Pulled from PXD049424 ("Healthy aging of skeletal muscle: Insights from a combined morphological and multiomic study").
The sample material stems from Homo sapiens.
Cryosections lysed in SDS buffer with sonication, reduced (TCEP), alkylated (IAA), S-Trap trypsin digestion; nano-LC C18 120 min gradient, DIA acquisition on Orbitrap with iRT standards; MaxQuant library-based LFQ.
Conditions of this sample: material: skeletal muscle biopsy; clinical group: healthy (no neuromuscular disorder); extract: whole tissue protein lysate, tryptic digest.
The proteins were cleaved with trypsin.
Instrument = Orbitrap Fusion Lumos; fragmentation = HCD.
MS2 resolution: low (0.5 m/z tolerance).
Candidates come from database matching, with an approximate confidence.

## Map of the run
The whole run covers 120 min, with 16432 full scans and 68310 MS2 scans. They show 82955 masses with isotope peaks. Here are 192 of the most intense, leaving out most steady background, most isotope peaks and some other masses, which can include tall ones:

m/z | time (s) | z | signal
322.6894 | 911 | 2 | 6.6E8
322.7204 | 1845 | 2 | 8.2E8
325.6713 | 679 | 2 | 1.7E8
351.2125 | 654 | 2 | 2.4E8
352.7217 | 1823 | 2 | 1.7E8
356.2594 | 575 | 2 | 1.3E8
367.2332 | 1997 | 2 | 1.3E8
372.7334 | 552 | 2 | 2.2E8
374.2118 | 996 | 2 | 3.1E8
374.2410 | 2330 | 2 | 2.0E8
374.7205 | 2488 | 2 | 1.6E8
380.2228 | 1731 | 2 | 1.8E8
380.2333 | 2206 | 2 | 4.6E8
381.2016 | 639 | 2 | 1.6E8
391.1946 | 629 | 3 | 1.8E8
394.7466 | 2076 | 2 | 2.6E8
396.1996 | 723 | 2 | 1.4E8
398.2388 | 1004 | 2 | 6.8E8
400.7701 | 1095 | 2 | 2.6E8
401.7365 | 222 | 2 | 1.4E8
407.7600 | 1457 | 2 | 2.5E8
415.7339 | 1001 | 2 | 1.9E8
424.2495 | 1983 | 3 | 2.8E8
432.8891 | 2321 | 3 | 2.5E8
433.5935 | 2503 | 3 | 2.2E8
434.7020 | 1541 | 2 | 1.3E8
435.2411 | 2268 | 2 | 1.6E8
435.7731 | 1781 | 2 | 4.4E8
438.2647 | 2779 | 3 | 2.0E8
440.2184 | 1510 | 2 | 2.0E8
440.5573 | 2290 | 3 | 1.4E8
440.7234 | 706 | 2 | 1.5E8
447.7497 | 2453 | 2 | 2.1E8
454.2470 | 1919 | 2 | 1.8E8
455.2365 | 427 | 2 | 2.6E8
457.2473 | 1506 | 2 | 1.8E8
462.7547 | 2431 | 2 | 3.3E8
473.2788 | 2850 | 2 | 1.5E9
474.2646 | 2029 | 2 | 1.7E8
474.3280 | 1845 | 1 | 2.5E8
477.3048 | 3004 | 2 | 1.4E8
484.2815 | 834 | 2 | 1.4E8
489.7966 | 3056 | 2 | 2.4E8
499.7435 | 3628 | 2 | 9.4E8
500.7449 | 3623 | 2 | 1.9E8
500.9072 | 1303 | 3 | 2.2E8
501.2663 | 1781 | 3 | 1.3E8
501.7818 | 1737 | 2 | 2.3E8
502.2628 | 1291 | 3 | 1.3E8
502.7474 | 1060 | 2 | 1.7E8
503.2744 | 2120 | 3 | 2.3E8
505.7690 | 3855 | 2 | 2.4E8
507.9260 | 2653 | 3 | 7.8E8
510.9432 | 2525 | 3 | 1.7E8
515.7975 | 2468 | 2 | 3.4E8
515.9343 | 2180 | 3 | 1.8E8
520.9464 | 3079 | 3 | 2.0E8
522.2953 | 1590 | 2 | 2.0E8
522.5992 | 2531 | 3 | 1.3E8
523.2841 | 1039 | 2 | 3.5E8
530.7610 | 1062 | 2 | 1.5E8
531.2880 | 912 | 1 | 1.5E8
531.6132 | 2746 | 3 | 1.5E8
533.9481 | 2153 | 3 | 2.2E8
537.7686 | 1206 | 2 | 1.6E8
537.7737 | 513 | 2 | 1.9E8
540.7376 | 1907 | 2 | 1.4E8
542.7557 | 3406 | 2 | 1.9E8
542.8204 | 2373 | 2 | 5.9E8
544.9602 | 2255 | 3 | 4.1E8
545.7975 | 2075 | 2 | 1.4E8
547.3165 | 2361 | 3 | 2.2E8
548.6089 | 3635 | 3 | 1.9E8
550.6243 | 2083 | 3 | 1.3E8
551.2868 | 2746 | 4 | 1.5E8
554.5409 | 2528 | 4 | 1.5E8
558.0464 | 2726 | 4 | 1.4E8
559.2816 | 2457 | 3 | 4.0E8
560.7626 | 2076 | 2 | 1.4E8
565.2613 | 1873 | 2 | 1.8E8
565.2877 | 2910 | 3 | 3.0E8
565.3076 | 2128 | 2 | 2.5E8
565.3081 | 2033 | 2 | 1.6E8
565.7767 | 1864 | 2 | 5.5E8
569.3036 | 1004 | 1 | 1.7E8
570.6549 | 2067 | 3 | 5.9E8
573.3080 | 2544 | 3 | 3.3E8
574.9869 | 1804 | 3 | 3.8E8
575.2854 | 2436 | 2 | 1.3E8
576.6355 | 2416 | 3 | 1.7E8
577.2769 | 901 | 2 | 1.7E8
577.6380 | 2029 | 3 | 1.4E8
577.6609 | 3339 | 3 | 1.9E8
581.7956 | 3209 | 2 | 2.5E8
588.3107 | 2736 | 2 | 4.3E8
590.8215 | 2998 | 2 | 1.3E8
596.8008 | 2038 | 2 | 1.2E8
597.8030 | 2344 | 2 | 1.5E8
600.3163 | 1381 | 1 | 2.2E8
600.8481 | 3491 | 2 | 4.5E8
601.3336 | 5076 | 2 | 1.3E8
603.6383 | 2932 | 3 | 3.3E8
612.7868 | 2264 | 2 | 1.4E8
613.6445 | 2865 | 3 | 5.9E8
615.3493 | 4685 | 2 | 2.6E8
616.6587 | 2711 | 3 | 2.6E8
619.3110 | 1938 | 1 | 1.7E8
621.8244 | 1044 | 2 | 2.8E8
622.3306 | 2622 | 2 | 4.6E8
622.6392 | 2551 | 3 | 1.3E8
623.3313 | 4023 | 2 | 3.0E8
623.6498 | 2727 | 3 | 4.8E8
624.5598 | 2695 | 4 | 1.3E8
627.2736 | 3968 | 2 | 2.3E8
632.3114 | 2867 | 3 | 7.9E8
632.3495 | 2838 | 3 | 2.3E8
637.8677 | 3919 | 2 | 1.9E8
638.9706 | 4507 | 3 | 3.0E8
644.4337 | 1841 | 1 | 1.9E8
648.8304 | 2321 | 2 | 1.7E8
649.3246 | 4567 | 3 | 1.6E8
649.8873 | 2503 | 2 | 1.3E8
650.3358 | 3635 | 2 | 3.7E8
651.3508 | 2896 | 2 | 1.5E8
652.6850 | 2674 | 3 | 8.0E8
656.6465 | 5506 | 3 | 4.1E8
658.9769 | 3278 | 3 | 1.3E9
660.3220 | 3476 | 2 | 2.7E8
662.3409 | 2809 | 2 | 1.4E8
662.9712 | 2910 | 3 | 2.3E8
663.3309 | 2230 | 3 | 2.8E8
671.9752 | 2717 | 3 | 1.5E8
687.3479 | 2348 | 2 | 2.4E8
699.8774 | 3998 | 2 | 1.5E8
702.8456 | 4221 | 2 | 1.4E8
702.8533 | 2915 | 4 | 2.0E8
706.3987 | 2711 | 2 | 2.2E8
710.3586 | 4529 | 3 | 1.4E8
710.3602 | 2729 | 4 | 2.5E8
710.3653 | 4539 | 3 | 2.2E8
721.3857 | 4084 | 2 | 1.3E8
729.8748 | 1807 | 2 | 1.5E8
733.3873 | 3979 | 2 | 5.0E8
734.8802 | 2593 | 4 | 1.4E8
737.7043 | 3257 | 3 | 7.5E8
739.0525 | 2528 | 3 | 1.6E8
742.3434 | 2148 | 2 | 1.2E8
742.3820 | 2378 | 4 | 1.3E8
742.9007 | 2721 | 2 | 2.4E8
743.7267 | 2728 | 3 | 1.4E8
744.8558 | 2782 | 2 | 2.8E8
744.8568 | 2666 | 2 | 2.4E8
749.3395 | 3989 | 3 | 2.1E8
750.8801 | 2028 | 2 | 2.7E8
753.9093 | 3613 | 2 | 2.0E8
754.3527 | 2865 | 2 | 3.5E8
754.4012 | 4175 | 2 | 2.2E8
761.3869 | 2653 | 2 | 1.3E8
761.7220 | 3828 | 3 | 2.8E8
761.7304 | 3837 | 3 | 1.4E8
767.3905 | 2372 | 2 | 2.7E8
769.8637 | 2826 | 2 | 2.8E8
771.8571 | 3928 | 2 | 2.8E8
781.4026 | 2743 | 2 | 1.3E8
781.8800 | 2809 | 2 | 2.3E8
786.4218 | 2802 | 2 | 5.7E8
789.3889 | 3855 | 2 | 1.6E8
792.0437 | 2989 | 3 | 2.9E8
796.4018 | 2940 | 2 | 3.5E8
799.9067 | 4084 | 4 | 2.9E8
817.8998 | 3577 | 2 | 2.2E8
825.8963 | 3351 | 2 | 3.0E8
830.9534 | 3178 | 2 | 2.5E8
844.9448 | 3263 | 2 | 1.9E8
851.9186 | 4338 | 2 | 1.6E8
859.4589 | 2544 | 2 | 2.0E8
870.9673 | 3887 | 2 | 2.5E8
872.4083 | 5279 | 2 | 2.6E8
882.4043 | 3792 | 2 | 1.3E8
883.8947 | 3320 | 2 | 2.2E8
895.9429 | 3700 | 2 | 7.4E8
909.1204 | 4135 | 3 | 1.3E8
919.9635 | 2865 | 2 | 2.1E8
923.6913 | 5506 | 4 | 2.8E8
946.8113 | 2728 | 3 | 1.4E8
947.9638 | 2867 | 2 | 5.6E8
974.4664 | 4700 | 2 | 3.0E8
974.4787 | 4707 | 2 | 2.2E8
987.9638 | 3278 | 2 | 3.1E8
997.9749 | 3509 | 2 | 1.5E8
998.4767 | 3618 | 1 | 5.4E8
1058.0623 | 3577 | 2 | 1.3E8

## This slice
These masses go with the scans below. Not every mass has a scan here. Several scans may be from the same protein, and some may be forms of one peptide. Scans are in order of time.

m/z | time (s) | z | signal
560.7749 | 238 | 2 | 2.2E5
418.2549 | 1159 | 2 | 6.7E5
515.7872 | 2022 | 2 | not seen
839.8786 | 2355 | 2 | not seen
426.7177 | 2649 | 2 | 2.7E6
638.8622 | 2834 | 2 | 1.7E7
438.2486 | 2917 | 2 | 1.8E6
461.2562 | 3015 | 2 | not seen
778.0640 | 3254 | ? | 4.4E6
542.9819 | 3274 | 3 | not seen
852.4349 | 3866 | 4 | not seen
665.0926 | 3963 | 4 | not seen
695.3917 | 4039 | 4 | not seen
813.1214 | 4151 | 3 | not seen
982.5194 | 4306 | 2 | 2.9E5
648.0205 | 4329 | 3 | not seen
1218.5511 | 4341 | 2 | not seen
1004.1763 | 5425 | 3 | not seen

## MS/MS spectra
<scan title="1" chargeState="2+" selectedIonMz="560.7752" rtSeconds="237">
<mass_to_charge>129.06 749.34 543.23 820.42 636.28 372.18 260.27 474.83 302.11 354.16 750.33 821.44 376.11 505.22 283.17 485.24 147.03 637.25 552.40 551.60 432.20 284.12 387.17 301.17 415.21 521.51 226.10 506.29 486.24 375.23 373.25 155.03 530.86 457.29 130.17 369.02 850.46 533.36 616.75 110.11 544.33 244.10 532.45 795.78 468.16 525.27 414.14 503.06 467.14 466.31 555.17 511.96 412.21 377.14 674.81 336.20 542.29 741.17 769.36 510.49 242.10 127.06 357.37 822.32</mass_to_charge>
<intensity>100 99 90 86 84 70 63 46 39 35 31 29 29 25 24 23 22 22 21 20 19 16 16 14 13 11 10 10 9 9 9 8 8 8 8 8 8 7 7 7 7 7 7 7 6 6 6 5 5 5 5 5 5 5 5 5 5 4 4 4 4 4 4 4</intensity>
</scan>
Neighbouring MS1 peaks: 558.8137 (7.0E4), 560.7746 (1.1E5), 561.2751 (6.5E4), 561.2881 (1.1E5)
Assignments:
- y4+, 376.11
- y5+, 505.22
- y6+, 636.28
- y7+, 749.34
- y7++, 375.23
- y8+, 820.42
- y9++, 474.83
- y10++, 532.45
- b3+, 301.17
- b4+, 372.18
- b5+, 485.24
- y3-NH3+, 302.11
- b2-H2O+, 155.03
- b3-H2O+, 283.17
- b4-H2O+, 354.16
- b5-NH3+, 468.16
- a5+, 457.29
- precursor-H2O++, 551.60
- b4+ isotope, 373.25
- y4+ isotope, 377.14
- b5+ isotope, 486.24
- y5+ isotope, 506.29
- y6+ isotope, 637.25
- y7+ isotope, 750.33
- y8+ isotope, 821.44
ID: GDKAIMEGSGR 0.99
Source protein: Myosin-binding protein C, slow-type (MYBPC1, Q00872)

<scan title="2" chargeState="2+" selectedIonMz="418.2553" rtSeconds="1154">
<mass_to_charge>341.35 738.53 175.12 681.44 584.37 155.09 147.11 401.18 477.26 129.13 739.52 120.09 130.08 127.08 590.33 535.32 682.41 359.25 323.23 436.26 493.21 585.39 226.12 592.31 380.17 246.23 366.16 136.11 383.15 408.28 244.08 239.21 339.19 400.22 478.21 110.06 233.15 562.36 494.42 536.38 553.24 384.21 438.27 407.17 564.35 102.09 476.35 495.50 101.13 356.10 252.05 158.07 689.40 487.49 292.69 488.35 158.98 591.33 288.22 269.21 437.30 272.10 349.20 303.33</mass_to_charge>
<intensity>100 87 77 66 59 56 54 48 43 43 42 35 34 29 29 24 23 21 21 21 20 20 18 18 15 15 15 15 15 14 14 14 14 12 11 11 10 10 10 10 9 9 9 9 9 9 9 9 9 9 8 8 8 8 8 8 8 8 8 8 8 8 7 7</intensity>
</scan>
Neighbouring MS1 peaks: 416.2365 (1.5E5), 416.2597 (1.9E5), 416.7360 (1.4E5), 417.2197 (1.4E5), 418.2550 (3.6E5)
Assignments:
- y1+, 147.11
- y2+, 246.23
- y3+, 359.25
- y5+, 584.37
- y5++, 292.69
- y6+, 681.44
- y7+, 738.53
- b2+, 155.09
- b3+, 252.05
- b4+, 349.20
- b5+, 477.26
- b6+, 590.33
- b7+, 689.40
- y1-H2O+, 129.13
- a2+, 127.08
- a6+, 562.36
- y6++ or y3-H2O+, 341.35
- b5+ isotope, 478.21
- y5+ isotope, 585.39
- b6+ isotope, 591.33
- y6+ isotope, 682.41
- y7+ isotope, 739.52
ID: PGPPQIVK 0.99
Source protein: Myosin-binding protein C, slow-type (MYBPC1, Q00872)

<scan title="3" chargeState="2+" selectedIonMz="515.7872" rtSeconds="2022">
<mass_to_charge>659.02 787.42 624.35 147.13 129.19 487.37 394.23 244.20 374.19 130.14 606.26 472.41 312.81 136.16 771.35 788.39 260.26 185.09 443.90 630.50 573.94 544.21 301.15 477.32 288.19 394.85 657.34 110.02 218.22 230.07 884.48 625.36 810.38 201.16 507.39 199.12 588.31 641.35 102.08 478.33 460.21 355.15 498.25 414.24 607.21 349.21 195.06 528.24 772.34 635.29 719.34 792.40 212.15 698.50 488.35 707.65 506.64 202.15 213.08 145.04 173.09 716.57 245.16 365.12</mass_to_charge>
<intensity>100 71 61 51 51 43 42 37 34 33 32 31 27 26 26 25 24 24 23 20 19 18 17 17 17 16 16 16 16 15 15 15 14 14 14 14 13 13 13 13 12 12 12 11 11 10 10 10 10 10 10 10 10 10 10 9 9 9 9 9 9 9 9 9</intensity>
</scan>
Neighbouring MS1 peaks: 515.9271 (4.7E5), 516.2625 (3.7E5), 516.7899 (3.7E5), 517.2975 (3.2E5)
Assignments:
- y1+, 147.13
- y2+, 260.26
- y3+, 374.19
- y4+, 487.37
- y5+, 624.35
- y5++, 312.81
- y6+, 787.42
- y6++, 394.23
- y7++, 443.90
- y8++, 472.41
- b2+, 145.04
- b5+, 544.21
- b6+, 657.34
- b7+, 771.35
- b8+, 884.48
- b3+ or y4++, 244.20
- imm H, 110.02
- imm Y, 136.16
- y4+ isotope, 488.35
- y5+ isotope, 625.36
- b7+ isotope, 772.34
- y6+ isotope, 788.39
ID: SGVYHINLK 0.99
Source protein: Myosin-binding protein C, slow-type (MYBPC1, Q00872)

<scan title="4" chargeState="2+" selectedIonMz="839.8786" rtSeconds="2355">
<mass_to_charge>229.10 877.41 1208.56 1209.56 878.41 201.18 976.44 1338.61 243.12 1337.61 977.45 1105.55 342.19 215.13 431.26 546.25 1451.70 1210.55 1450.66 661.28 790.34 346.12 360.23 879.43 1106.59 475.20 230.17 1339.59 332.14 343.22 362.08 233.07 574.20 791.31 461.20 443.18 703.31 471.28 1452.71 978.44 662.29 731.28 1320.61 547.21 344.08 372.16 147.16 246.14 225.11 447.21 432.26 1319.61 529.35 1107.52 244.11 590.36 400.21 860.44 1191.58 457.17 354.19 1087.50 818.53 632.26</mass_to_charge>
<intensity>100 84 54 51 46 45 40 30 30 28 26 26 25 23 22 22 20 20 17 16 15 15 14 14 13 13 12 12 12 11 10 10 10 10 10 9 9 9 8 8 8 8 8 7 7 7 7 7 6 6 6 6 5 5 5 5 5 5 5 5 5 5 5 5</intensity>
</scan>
Assignments:
- y1+, 147.16
- y2+, 246.14
- y3+, 360.23
- y4+, 431.26
- y5+, 546.25
- y6+, 661.28
- y7+, 790.34
- y8+, 877.41
- y9+, 976.44
- y10+, 1105.55
- y11+, 1208.56
- y12+, 1337.61
- y13+, 1450.66
- b2+, 229.10
- b3+, 342.19
- b4+, 471.28
- b5+, 574.20
- b6+, 703.31
- y5-NH3+, 529.35
- y8-NH3+, 860.44
- y10-H2O+, 1087.50
- y11-NH3+, 1191.58
- y12-NH3+, 1320.61
- a2+, 201.18
- a4+, 443.18
- y4+ isotope, 432.26
- y5+ isotope, 547.21
- y6+ isotope, 662.29
- y8+ isotope, 878.41
- y9+ isotope, 977.45
- y10+ isotope, 1106.59
- y11+ isotope, 1209.56
- y12+ isotope, 1338.61
ID: VELECEVSEDDANVK 0.90
Source protein: Myosin-binding protein C, slow-type (MYBPC1, Q00872)

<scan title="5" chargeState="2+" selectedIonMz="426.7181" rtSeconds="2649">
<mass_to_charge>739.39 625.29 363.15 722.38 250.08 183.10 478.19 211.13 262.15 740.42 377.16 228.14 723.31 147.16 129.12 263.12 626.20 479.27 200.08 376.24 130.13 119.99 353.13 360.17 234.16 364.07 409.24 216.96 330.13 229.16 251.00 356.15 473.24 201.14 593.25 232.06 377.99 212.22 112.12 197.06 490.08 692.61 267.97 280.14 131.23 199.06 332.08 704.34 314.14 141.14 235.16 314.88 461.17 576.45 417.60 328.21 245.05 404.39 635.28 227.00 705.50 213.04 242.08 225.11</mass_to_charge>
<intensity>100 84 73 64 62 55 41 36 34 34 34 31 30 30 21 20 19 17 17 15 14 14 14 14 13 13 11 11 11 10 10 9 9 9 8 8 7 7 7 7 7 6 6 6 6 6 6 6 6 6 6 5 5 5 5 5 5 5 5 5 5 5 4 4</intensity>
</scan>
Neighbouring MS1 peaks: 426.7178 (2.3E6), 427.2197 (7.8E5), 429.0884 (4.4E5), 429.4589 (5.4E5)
Assignments:
- y1+, 147.16
- y2+, 250.08
- y3+, 363.15
- y4+, 478.19
- y5+, 625.29
- y6+, 739.39
- b2+, 228.14
- b4+, 490.08
- y1-H2O+, 129.12
- y2-H2O+, 232.06
- y4-NH3+, 461.17
- b2-NH3+, 211.13
- b4-NH3+, 473.24
- a2+, 200.08
- imm F, 119.99
- y3+ isotope, 364.07
- y4+ isotope, 479.27
- y5+ isotope, 626.20
- y6+ isotope, 740.42
ID: LNFDLCK 0.90
Source protein: Myosin-binding protein C, slow-type (MYBPC1, Q00872)

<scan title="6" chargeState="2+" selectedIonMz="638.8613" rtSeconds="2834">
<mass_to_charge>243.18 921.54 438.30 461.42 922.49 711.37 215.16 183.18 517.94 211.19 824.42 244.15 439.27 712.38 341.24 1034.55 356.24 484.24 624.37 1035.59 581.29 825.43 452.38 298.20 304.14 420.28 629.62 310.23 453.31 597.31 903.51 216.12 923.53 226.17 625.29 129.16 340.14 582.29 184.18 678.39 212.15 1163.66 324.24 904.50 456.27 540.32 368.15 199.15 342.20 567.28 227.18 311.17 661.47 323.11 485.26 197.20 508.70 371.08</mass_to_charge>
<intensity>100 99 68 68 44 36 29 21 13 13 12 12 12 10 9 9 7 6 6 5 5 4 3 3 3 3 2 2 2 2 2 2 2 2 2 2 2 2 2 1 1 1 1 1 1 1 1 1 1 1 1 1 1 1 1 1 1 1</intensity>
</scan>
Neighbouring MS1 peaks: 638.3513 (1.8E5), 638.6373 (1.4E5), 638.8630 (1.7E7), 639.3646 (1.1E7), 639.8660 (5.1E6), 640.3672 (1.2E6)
Assignments:
- y2+, 244.15
- y3+, 341.24
- y4+, 438.30
- y6+, 624.37
- y7+, 711.37
- y8+, 824.42
- y9+, 921.54
- y9++, 461.42
- y10+, 1034.55
- y10++, 517.94
- b2+, 243.18
- b3+, 356.24
- b4+, 453.31
- y4-H2O+, 420.28
- y9-H2O++, 452.38
- a2+, 215.16
- y4+ isotope, 439.27
- y6+ isotope, 625.29
- y7+ isotope, 712.38
- y8+ isotope, 825.43
- y9+ isotope, 922.49
- y10+ isotope, 1035.59
ID: LEIPISGEPPPK 0.99
Source protein: Myosin-binding protein C, slow-type (MYBPC1, Q00872)

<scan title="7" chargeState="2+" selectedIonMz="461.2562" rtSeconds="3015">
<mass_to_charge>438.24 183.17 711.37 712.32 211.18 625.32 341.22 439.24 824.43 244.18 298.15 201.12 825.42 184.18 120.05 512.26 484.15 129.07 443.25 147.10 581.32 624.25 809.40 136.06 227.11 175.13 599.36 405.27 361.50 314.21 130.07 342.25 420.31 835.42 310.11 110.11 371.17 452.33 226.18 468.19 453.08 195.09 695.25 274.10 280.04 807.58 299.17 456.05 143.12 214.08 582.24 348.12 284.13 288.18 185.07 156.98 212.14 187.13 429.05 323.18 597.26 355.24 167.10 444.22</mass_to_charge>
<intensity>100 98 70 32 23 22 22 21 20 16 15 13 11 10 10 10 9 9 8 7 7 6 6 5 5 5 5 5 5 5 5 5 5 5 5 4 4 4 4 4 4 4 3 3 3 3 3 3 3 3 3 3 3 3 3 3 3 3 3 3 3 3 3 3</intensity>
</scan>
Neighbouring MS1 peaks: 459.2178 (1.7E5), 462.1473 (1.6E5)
Relative to scan 6, the neutral mass is about 355.21 Da lighter. Recurring here: scan 6's y2+, y3+, y4+, y6+, y7+ and y8+.
Assignments:
- y1+, 147.10
- y2+, 244.18
- y3+, 341.22
- y4+, 438.24
- y6+, 624.25
- y7+, 711.37
- y8+, 824.43
- b2+, 211.18
- b3+, 298.15
- b4+, 355.24
- b5+, 484.15
- b6+, 581.32
- y1-H2O+, 129.07
- y2-H2O+, 226.18
- y2-NH3+, 227.11
- y3-H2O+, 323.18
- a2+, 183.17
- y4+ isotope, 439.24
- b6+ isotope, 582.24
- y7+ isotope, 712.32
- y8+ isotope, 825.42
ID: PISGEPPPK 0.99
Source protein: Myosin-binding protein C, slow-type (MYBPC1, Q00872)

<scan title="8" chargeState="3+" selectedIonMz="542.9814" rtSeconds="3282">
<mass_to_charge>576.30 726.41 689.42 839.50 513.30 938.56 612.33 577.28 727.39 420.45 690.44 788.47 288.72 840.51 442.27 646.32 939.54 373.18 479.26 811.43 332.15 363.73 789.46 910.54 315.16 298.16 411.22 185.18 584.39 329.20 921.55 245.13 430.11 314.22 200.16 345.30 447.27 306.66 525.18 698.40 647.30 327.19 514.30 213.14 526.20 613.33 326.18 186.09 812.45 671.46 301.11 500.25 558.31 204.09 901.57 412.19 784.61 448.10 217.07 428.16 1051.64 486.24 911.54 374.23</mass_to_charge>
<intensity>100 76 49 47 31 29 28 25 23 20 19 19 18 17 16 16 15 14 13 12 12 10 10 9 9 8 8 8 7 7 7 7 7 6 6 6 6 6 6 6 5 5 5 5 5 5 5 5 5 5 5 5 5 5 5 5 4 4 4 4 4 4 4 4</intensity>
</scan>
Assignments:
- y2+, 204.09
- y3+, 332.15
- y4+, 479.26
- y5+, 576.30
- y5++, 288.72
- y6+, 689.42
- y6++, 345.30
- y7+, 788.47
- y8+, 901.57
- b4+, 442.27
- b5+, 513.30
- b6+, 612.33
- b6++, 306.66
- b7+, 726.41
- b7++, 363.73
- b8+, 839.50
- b8++, 420.45
- b9+, 938.56
- b10+, 1051.64
- y3-H2O+, 314.22
- y3-NH3+, 315.16
- y6-H2O+, 671.46
- b8-H2O++, 411.22
- b9-NH3+, 921.55
- b5+ isotope, 514.30
- y5+ isotope, 577.28
- b6+ isotope, 613.33
- y6+ isotope, 690.44
- b7+ isotope, 727.39
- y7+ isotope, 789.46
- b8+ isotope, 840.51
- b9+ isotope, 939.54
ID: RVGEAVNLVIPFQGK 0.99
Source protein: Myosin-binding protein C, slow-type (MYBPC1, Q00872)

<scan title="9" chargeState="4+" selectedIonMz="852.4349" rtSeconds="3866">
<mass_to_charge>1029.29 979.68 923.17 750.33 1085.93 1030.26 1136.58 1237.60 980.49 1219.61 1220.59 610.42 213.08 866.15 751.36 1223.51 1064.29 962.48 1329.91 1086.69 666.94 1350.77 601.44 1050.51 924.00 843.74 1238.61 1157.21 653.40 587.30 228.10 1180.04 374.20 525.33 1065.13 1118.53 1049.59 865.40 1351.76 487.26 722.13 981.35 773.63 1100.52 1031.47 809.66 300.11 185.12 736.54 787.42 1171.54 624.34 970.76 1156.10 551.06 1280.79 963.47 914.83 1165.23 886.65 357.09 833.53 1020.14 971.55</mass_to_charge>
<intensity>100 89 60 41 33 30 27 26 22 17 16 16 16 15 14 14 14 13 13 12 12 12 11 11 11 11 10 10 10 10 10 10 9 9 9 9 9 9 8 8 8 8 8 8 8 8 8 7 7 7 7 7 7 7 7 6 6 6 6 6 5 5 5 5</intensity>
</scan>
Relative to scan 3, the neutral mass is about 2376.15 Da heavier. Shared peaks include that scan's y3+, y4+, y5+ and y6+.
Assignments:
- y3+, 374.20
- y4+, 487.26
- y5+, 624.34
- y6+, 787.42
- y13++, 773.63
- y15++, 865.40
- y16++, 923.17
- y17++, 979.68
- y17+++, 653.40
- y18++, 1029.29
- y19++, 1085.93
- y23++, 1280.79
- b5+, 587.30
- b6+, 750.33
- b8+, 962.48
- b9+, 1049.59
- b9++, 525.33
- b10+, 1136.58
- b11+, 1237.60
- b12+, 1350.77
- y17-H2O++, 970.76
- y18-H2O++, 1020.14
- b10-H2O+, 1118.53
- b11-H2O+, 1219.61
- y21++ or b21-H2O++, 1180.04
- y22++ or b22-H2O++, 1223.51
- b6+ isotope, 751.36
- b8+ isotope, 963.47
- b11+ isotope, 1238.61
- b12+ isotope, 1351.76
ID: IRTESYPDSSTLVIDIAERDDSGVYHINLK 0.99
Source protein: Myosin-binding protein C, slow-type (MYBPC1, Q00872)

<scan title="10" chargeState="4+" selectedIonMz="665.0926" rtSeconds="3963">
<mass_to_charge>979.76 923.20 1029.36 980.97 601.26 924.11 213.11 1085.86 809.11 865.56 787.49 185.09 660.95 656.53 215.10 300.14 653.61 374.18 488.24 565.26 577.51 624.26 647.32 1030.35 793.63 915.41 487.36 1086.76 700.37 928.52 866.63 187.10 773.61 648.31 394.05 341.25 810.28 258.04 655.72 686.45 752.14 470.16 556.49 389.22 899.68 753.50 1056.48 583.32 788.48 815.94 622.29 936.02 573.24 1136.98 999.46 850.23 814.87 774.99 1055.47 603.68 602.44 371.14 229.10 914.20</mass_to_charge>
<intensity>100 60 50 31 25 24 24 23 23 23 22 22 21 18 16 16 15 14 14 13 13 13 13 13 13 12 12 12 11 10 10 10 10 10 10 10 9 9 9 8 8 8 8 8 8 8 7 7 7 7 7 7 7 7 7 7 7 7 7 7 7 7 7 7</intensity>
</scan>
Relative to scan 9, this peptide measures about 749.37 Da lighter. Shared peaks include that scan's y5+, y6+, y13++, y15++, y16++, y17++, y17+++ and y18++. Shifted by that mass: that scan's b8+ to 213.11 (b2+ here), b9+ to 300.14 (b3+ here), b11+ to 488.24 (b5+ here), b12+ to 601.26 (b6+ here).
Assignments:
- y3+, 374.18
- y4+, 487.36
- y5+, 624.26
- y6+, 787.49
- y13++, 773.61
- y14++, 809.11
- y15++, 865.56
- y15+++, 577.51
- y16++, 923.20
- y17++, 979.76
- y17+++, 653.61
- y18++, 1029.36
- y18+++, 686.45
- y22+++, 815.94
- b2+, 213.11
- b3+, 300.14
- b5+, 488.24
- b6+, 601.26
- b7+, 700.37
- b9+, 928.52
- b15++, 814.87
- b18++, 936.02
- b5-H2O+, 470.16
- b6-H2O+, 583.32
- a2+, 185.09
- y19++ or b20++, 1085.86
- precursor-H2O++++, 660.95
- b6+ isotope, 602.44
- y6+ isotope, 788.48
ID: PDSSTLVIDIAERDDSGVYHINLK 0.99
Source protein: Myosin-binding protein C, slow-type (MYBPC1, Q00872)

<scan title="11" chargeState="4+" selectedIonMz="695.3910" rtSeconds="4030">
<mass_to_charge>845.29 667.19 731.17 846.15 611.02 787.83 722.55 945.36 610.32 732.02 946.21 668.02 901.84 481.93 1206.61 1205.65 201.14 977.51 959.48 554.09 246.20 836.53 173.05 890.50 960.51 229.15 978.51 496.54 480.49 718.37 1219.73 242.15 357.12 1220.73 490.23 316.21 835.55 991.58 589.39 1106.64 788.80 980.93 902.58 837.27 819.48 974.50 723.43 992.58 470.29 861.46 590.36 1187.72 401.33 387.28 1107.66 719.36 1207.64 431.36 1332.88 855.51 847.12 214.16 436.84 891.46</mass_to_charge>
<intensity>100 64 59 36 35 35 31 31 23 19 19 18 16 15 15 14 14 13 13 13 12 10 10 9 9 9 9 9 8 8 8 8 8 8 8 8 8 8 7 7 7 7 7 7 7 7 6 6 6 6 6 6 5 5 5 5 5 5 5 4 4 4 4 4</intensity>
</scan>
Assignments:
- y2+, 246.20
- y8+, 835.55
- y9+, 991.58
- y9++, 496.54
- y10+, 1106.64
- y10++, 554.09
- y11+, 1219.73
- y11++, 610.32
- y12+, 1332.88
- y12++, 667.19
- y13++, 731.17
- y14++, 787.83
- y15++, 845.29
- y16++, 901.84
- y17++, 945.36
- y18++, 980.93
- b4+, 490.23
- b5+, 589.39
- b6+, 718.37
- b7+, 819.48
- b8+, 890.50
- b9+, 977.51
- b11+, 1205.65
- b15++, 837.27
- y2-NH3+, 229.15
- y4-NH3+, 470.29
- y9-NH3+, 974.50
- b9-H2O+, 959.48
- b11-H2O+, 1187.72
- b6+ isotope, 719.36
- b8+ isotope, 891.46
- b9+ isotope, 978.51
- y10+ isotope, 1107.66
- y11+ isotope, 1220.73
ID: VDKFVETASIDIQIIDRPGPPQIVK 0.99
Source protein: Myosin-binding protein C, slow-type (MYBPC1, Q00872)

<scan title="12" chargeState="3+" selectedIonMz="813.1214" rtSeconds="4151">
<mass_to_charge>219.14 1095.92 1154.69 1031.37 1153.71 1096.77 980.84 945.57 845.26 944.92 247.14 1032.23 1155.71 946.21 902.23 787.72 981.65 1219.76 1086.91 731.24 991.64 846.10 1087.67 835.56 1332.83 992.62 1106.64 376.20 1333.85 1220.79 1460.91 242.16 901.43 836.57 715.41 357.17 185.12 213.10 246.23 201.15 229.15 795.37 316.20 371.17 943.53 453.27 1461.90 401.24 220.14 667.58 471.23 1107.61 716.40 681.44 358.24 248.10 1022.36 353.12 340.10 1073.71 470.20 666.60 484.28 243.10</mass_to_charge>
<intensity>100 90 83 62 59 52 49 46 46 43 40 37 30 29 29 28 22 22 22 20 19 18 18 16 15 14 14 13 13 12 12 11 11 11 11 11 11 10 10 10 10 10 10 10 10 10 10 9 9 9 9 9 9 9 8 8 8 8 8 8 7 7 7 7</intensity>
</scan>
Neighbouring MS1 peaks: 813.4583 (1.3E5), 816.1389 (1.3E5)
Assignments:
- y2+, 246.23
- y6+, 681.44
- y8+, 835.56
- y9+, 991.64
- y10+, 1106.64
- y11+, 1219.76
- y12+, 1332.83
- y13+, 1460.91
- y13++, 731.24
- y14++, 787.72
- y15++, 845.26
- y16++, 901.43
- y17++, 944.92
- y18++, 980.84
- y19++, 1031.37
- y20++, 1095.92
- b2+, 247.14
- b3+, 376.20
- y4-NH3+, 470.20
- y19-H2O++, 1022.36
- a2+, 219.14
- b2-H2O+ or y2-NH3+, 229.15
- y8+ isotope, 836.57
- y9+ isotope, 992.62
- y10+ isotope, 1107.61
- y11+ isotope, 1220.79
- y12+ isotope, 1333.85
- y13+ isotope, 1461.90
ID: FVETASIDIQIIDRPGPPQIVK with an M+1 precursor 0.80; or FVETASIDIQ[+0.9840]IIDRPGPPQIVK 0.05
Either deamidation, or the instrument picked a heavier isotope.
Source protein: Myosin-binding protein C, slow-type (MYBPC1, Q00872)

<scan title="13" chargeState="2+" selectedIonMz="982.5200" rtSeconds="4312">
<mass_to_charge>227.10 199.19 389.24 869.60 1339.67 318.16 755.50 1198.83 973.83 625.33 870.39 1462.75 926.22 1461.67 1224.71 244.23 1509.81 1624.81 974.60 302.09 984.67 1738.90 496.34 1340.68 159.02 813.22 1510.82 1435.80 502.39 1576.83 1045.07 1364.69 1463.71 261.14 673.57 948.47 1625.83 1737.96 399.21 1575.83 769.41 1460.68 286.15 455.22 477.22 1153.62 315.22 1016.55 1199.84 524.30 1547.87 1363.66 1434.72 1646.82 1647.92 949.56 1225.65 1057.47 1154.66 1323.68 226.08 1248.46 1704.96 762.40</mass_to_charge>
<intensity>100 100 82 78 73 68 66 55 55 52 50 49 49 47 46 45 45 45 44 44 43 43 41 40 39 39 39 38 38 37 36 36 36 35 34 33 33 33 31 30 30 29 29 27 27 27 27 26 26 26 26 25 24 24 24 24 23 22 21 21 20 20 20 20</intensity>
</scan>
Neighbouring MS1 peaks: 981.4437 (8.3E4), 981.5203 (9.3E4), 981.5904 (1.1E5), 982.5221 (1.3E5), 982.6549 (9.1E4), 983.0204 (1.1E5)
Assignments:
- y2+, 261.14
- y3+, 318.16
- y4+, 389.24
- y5+, 502.39
- y10+, 1016.55
- y11+, 1153.62
- y12+, 1224.71
- y13+, 1339.67
- y15+, 1509.81
- y15++, 755.50
- y16+, 1624.81
- y16++, 813.22
- y17+, 1737.96
- y17++, 869.60
- y18++, 926.22
- b2+, 227.10
- b4+, 455.22
- b6+, 625.33
- b9+, 948.47
- b13+, 1363.66
- b14+, 1462.75
- b15+, 1575.83
- b16+, 1646.82
- a2+, 199.19
- a15+, 1547.87
- y14-H2O+ or a14+, 1434.72
- precursor-H2O++, 973.83
- b9+ isotope, 949.56
- y11+ isotope, 1154.66
- y12+ isotope, 1225.65
- y13+ isotope, 1340.68
- b14+ isotope, 1463.71
- y15+ isotope, 1510.82
- b15+ isotope, 1576.83
- y16+ isotope, 1625.83
- b16+ isotope, 1647.92
- y17+ isotope, 1738.90
ID: IILDGLDADNTVTVIAGNK with a sodium ion in place of a proton (+21.982 Da) (unlocalised) 0.90
Source protein: Myosin-binding protein C, slow-type (MYBPC1, Q00872)

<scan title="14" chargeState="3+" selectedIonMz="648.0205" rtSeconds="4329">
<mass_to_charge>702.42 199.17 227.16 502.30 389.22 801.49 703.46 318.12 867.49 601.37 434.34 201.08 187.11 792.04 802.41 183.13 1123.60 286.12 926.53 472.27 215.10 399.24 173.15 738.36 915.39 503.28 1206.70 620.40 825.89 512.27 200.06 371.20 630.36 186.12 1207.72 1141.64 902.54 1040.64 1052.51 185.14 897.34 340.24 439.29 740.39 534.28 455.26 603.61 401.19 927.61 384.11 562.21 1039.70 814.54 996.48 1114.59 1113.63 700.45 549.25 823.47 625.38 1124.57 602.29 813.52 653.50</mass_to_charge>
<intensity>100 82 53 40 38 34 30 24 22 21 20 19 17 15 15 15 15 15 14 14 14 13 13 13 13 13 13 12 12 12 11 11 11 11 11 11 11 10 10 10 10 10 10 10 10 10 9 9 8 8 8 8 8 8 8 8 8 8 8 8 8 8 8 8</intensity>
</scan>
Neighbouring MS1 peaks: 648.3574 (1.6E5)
Against scan 13, this peptide measures about 21.99 Da lighter. The peaks in common include that scan's b2+, b4+, b6+, y3+, y4+ and y5+. Shifted by that mass: scan 13's b9+ to 926.53.
Assignments:
- y3+, 318.12
- y4+, 389.22
- y5+, 502.30
- y6+, 601.37
- y7+, 702.42
- y8+, 801.49
- y9+, 902.54
- b2+, 227.16
- b3+, 340.24
- b4+, 455.26
- b5+, 512.27
- b6+, 625.38
- b7+, 740.39
- b9+, 926.53
- b10+, 1040.64
- b11+, 1141.64
- y4-H2O+, 371.20
- y11-NH3+, 1114.59
- b11-H2O+, 1123.60
- a2+, 199.17
- y11-H2O+ or a11+, 1113.63
- y5+ isotope, 503.28
- y6+ isotope, 602.29
- y7+ isotope, 703.46
- y8+ isotope, 802.41
- b9+ isotope, 927.61
- b11-H2O+ isotope, 1124.57
ID: IILDGLDADNTVTVIAGNK 0.99
Source protein: Myosin-binding protein C, slow-type (MYBPC1, Q00872)

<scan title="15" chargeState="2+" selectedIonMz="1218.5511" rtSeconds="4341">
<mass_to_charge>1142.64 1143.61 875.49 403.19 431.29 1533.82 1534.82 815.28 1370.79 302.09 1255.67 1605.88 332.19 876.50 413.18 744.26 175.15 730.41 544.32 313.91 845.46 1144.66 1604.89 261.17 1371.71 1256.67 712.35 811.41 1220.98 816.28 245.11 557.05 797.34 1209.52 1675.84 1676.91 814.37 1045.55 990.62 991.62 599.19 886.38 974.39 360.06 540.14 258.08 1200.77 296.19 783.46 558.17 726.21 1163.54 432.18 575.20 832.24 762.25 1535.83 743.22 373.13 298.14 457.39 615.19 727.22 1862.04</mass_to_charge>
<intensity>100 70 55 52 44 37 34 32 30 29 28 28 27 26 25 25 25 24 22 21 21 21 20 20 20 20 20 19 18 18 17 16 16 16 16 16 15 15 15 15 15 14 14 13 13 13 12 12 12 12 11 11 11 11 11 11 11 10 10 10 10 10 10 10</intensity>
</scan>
Assignments:
- y2+, 261.17
- y3+, 332.19
- y4+, 431.29
- y5+, 544.32
- y6+, 730.41
- y7+, 845.46
- y8+, 974.39
- y9+, 1045.55
- y10+, 1142.64
- y11+, 1255.67
- y12+, 1370.79
- y13+, 1533.82
- y14+, 1604.89
- y15+, 1675.84
- y17+, 1862.04
- b5+, 575.20
- b8+, 832.24
- y4-H2O+, 413.18
- y6-H2O+, 712.35
- b6-NH3+, 615.19
- b7-H2O+, 743.22
- b7-NH3+, 744.26
- b8-H2O+, 814.37
- b8-NH3+, 815.28
- b9-NH3+, 886.38
- precursor-H2O++, 1209.52
- b8-NH3+ isotope, 816.28
- y10+ isotope, 1143.61
- y11+ isotope, 1256.67
- y12+ isotope, 1371.71
- y13+ isotope, 1534.82
- y15+ isotope, 1676.91
ID: QSDEN[+0.9840]GEAAYDLPAEDWIVANK 0.95
Source protein: Myosin-binding protein C, slow-type (MYBPC1, Q00872)

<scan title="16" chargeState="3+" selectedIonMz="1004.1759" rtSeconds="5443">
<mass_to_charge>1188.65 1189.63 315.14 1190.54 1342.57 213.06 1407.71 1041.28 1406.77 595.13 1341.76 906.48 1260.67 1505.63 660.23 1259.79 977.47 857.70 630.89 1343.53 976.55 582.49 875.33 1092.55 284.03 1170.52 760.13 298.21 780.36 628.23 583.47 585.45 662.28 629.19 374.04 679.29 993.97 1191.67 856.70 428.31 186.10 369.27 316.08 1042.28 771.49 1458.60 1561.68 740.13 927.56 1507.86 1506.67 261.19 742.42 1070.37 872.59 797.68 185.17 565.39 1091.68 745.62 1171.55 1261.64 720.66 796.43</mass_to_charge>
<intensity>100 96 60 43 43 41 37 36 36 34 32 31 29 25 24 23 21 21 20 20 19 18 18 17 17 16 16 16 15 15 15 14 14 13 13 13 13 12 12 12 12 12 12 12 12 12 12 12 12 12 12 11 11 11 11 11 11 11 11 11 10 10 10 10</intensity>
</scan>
Assignments:
- y3+, 315.14
- y4+, 428.31
- y6+, 628.23
- y7+, 742.42
- y9+, 976.55
- y10+, 1091.68
- y11+, 1188.65
- y11++, 595.13
- y12+, 1259.79
- y13+, 1406.77
- y14+, 1505.63
- y25++, 1342.57
- b2+, 213.06
- b6+, 582.49
- b8+, 796.43
- b13+, 1341.76
- b6-NH3+, 565.39
- a2+, 185.17
- a4+, 369.27
- a3+ or y3-NH3+, 298.21
- y13+ isotope, 1407.71
- y14+ isotope, 1506.67
ID: LVIANALTEDEGDYVFAPDAYNVTLPAK with an M+1 precursor 0.70; or LVIANALTEDEGDYVFAPDAYN[+0.9840]VTLPAK 0.10; or none of these 0.20
Source protein: Myosin-binding protein C, slow-type (MYBPC1, Q00872)

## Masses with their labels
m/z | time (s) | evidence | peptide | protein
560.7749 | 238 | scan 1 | GDKAIMEGSGR | MYBPC1
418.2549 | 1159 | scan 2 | PGPPQIVK | MYBPC1
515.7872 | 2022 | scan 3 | SGVYHINLK | MYBPC1
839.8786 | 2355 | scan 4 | VELECEVSEDDANVK | MYBPC1
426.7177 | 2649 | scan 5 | LNFDLCK | MYBPC1
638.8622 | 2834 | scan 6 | LEIPISGEPPPK | MYBPC1
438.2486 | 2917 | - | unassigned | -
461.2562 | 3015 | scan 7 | PISGEPPPK | MYBPC1
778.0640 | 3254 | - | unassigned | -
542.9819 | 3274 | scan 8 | RVGEAVNLVIPFQGK | MYBPC1
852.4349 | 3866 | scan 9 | IRTESYPDSSTLVIDIAERDDSGVYHINLK | MYBPC1
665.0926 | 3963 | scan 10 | PDSSTLVIDIAERDDSGVYHINLK | MYBPC1
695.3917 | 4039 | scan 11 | VDKFVETASIDIQIIDRPGPPQIVK | MYBPC1
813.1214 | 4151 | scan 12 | FVETASIDIQIIDRPGPPQIVK with an M+1 precursor (uncertain) | MYBPC1
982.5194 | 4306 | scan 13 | IILDGLDADNTVTVIAGNK with a sodium ion in place of a proton (+21.982 Da); the site is not settled | MYBPC1
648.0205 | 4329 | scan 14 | IILDGLDADNTVTVIAGNK | MYBPC1
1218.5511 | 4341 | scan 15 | QSDEN[+0.9840]GEAAYDLPAEDWIVANK | MYBPC1
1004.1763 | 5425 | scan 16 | LVIANALTEDEGDYVFAPDAYNVTLPAK with an M+1 precursor (modification uncertain) | MYBPC1

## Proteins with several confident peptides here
- Scans 1, 2, 3, 4, 5, 6, 7, 8, 9, 10, 11, 12, 13, 14, 15 and 16: 15 peptides of Myosin-binding protein C, slow-type (MYBPC1, Q00872). These scans cover residues 359-373, 488-515, 524-542, 545-556, 562-602, 669-675, 766-787, 852-866 and 915-939 of its 1141 residues.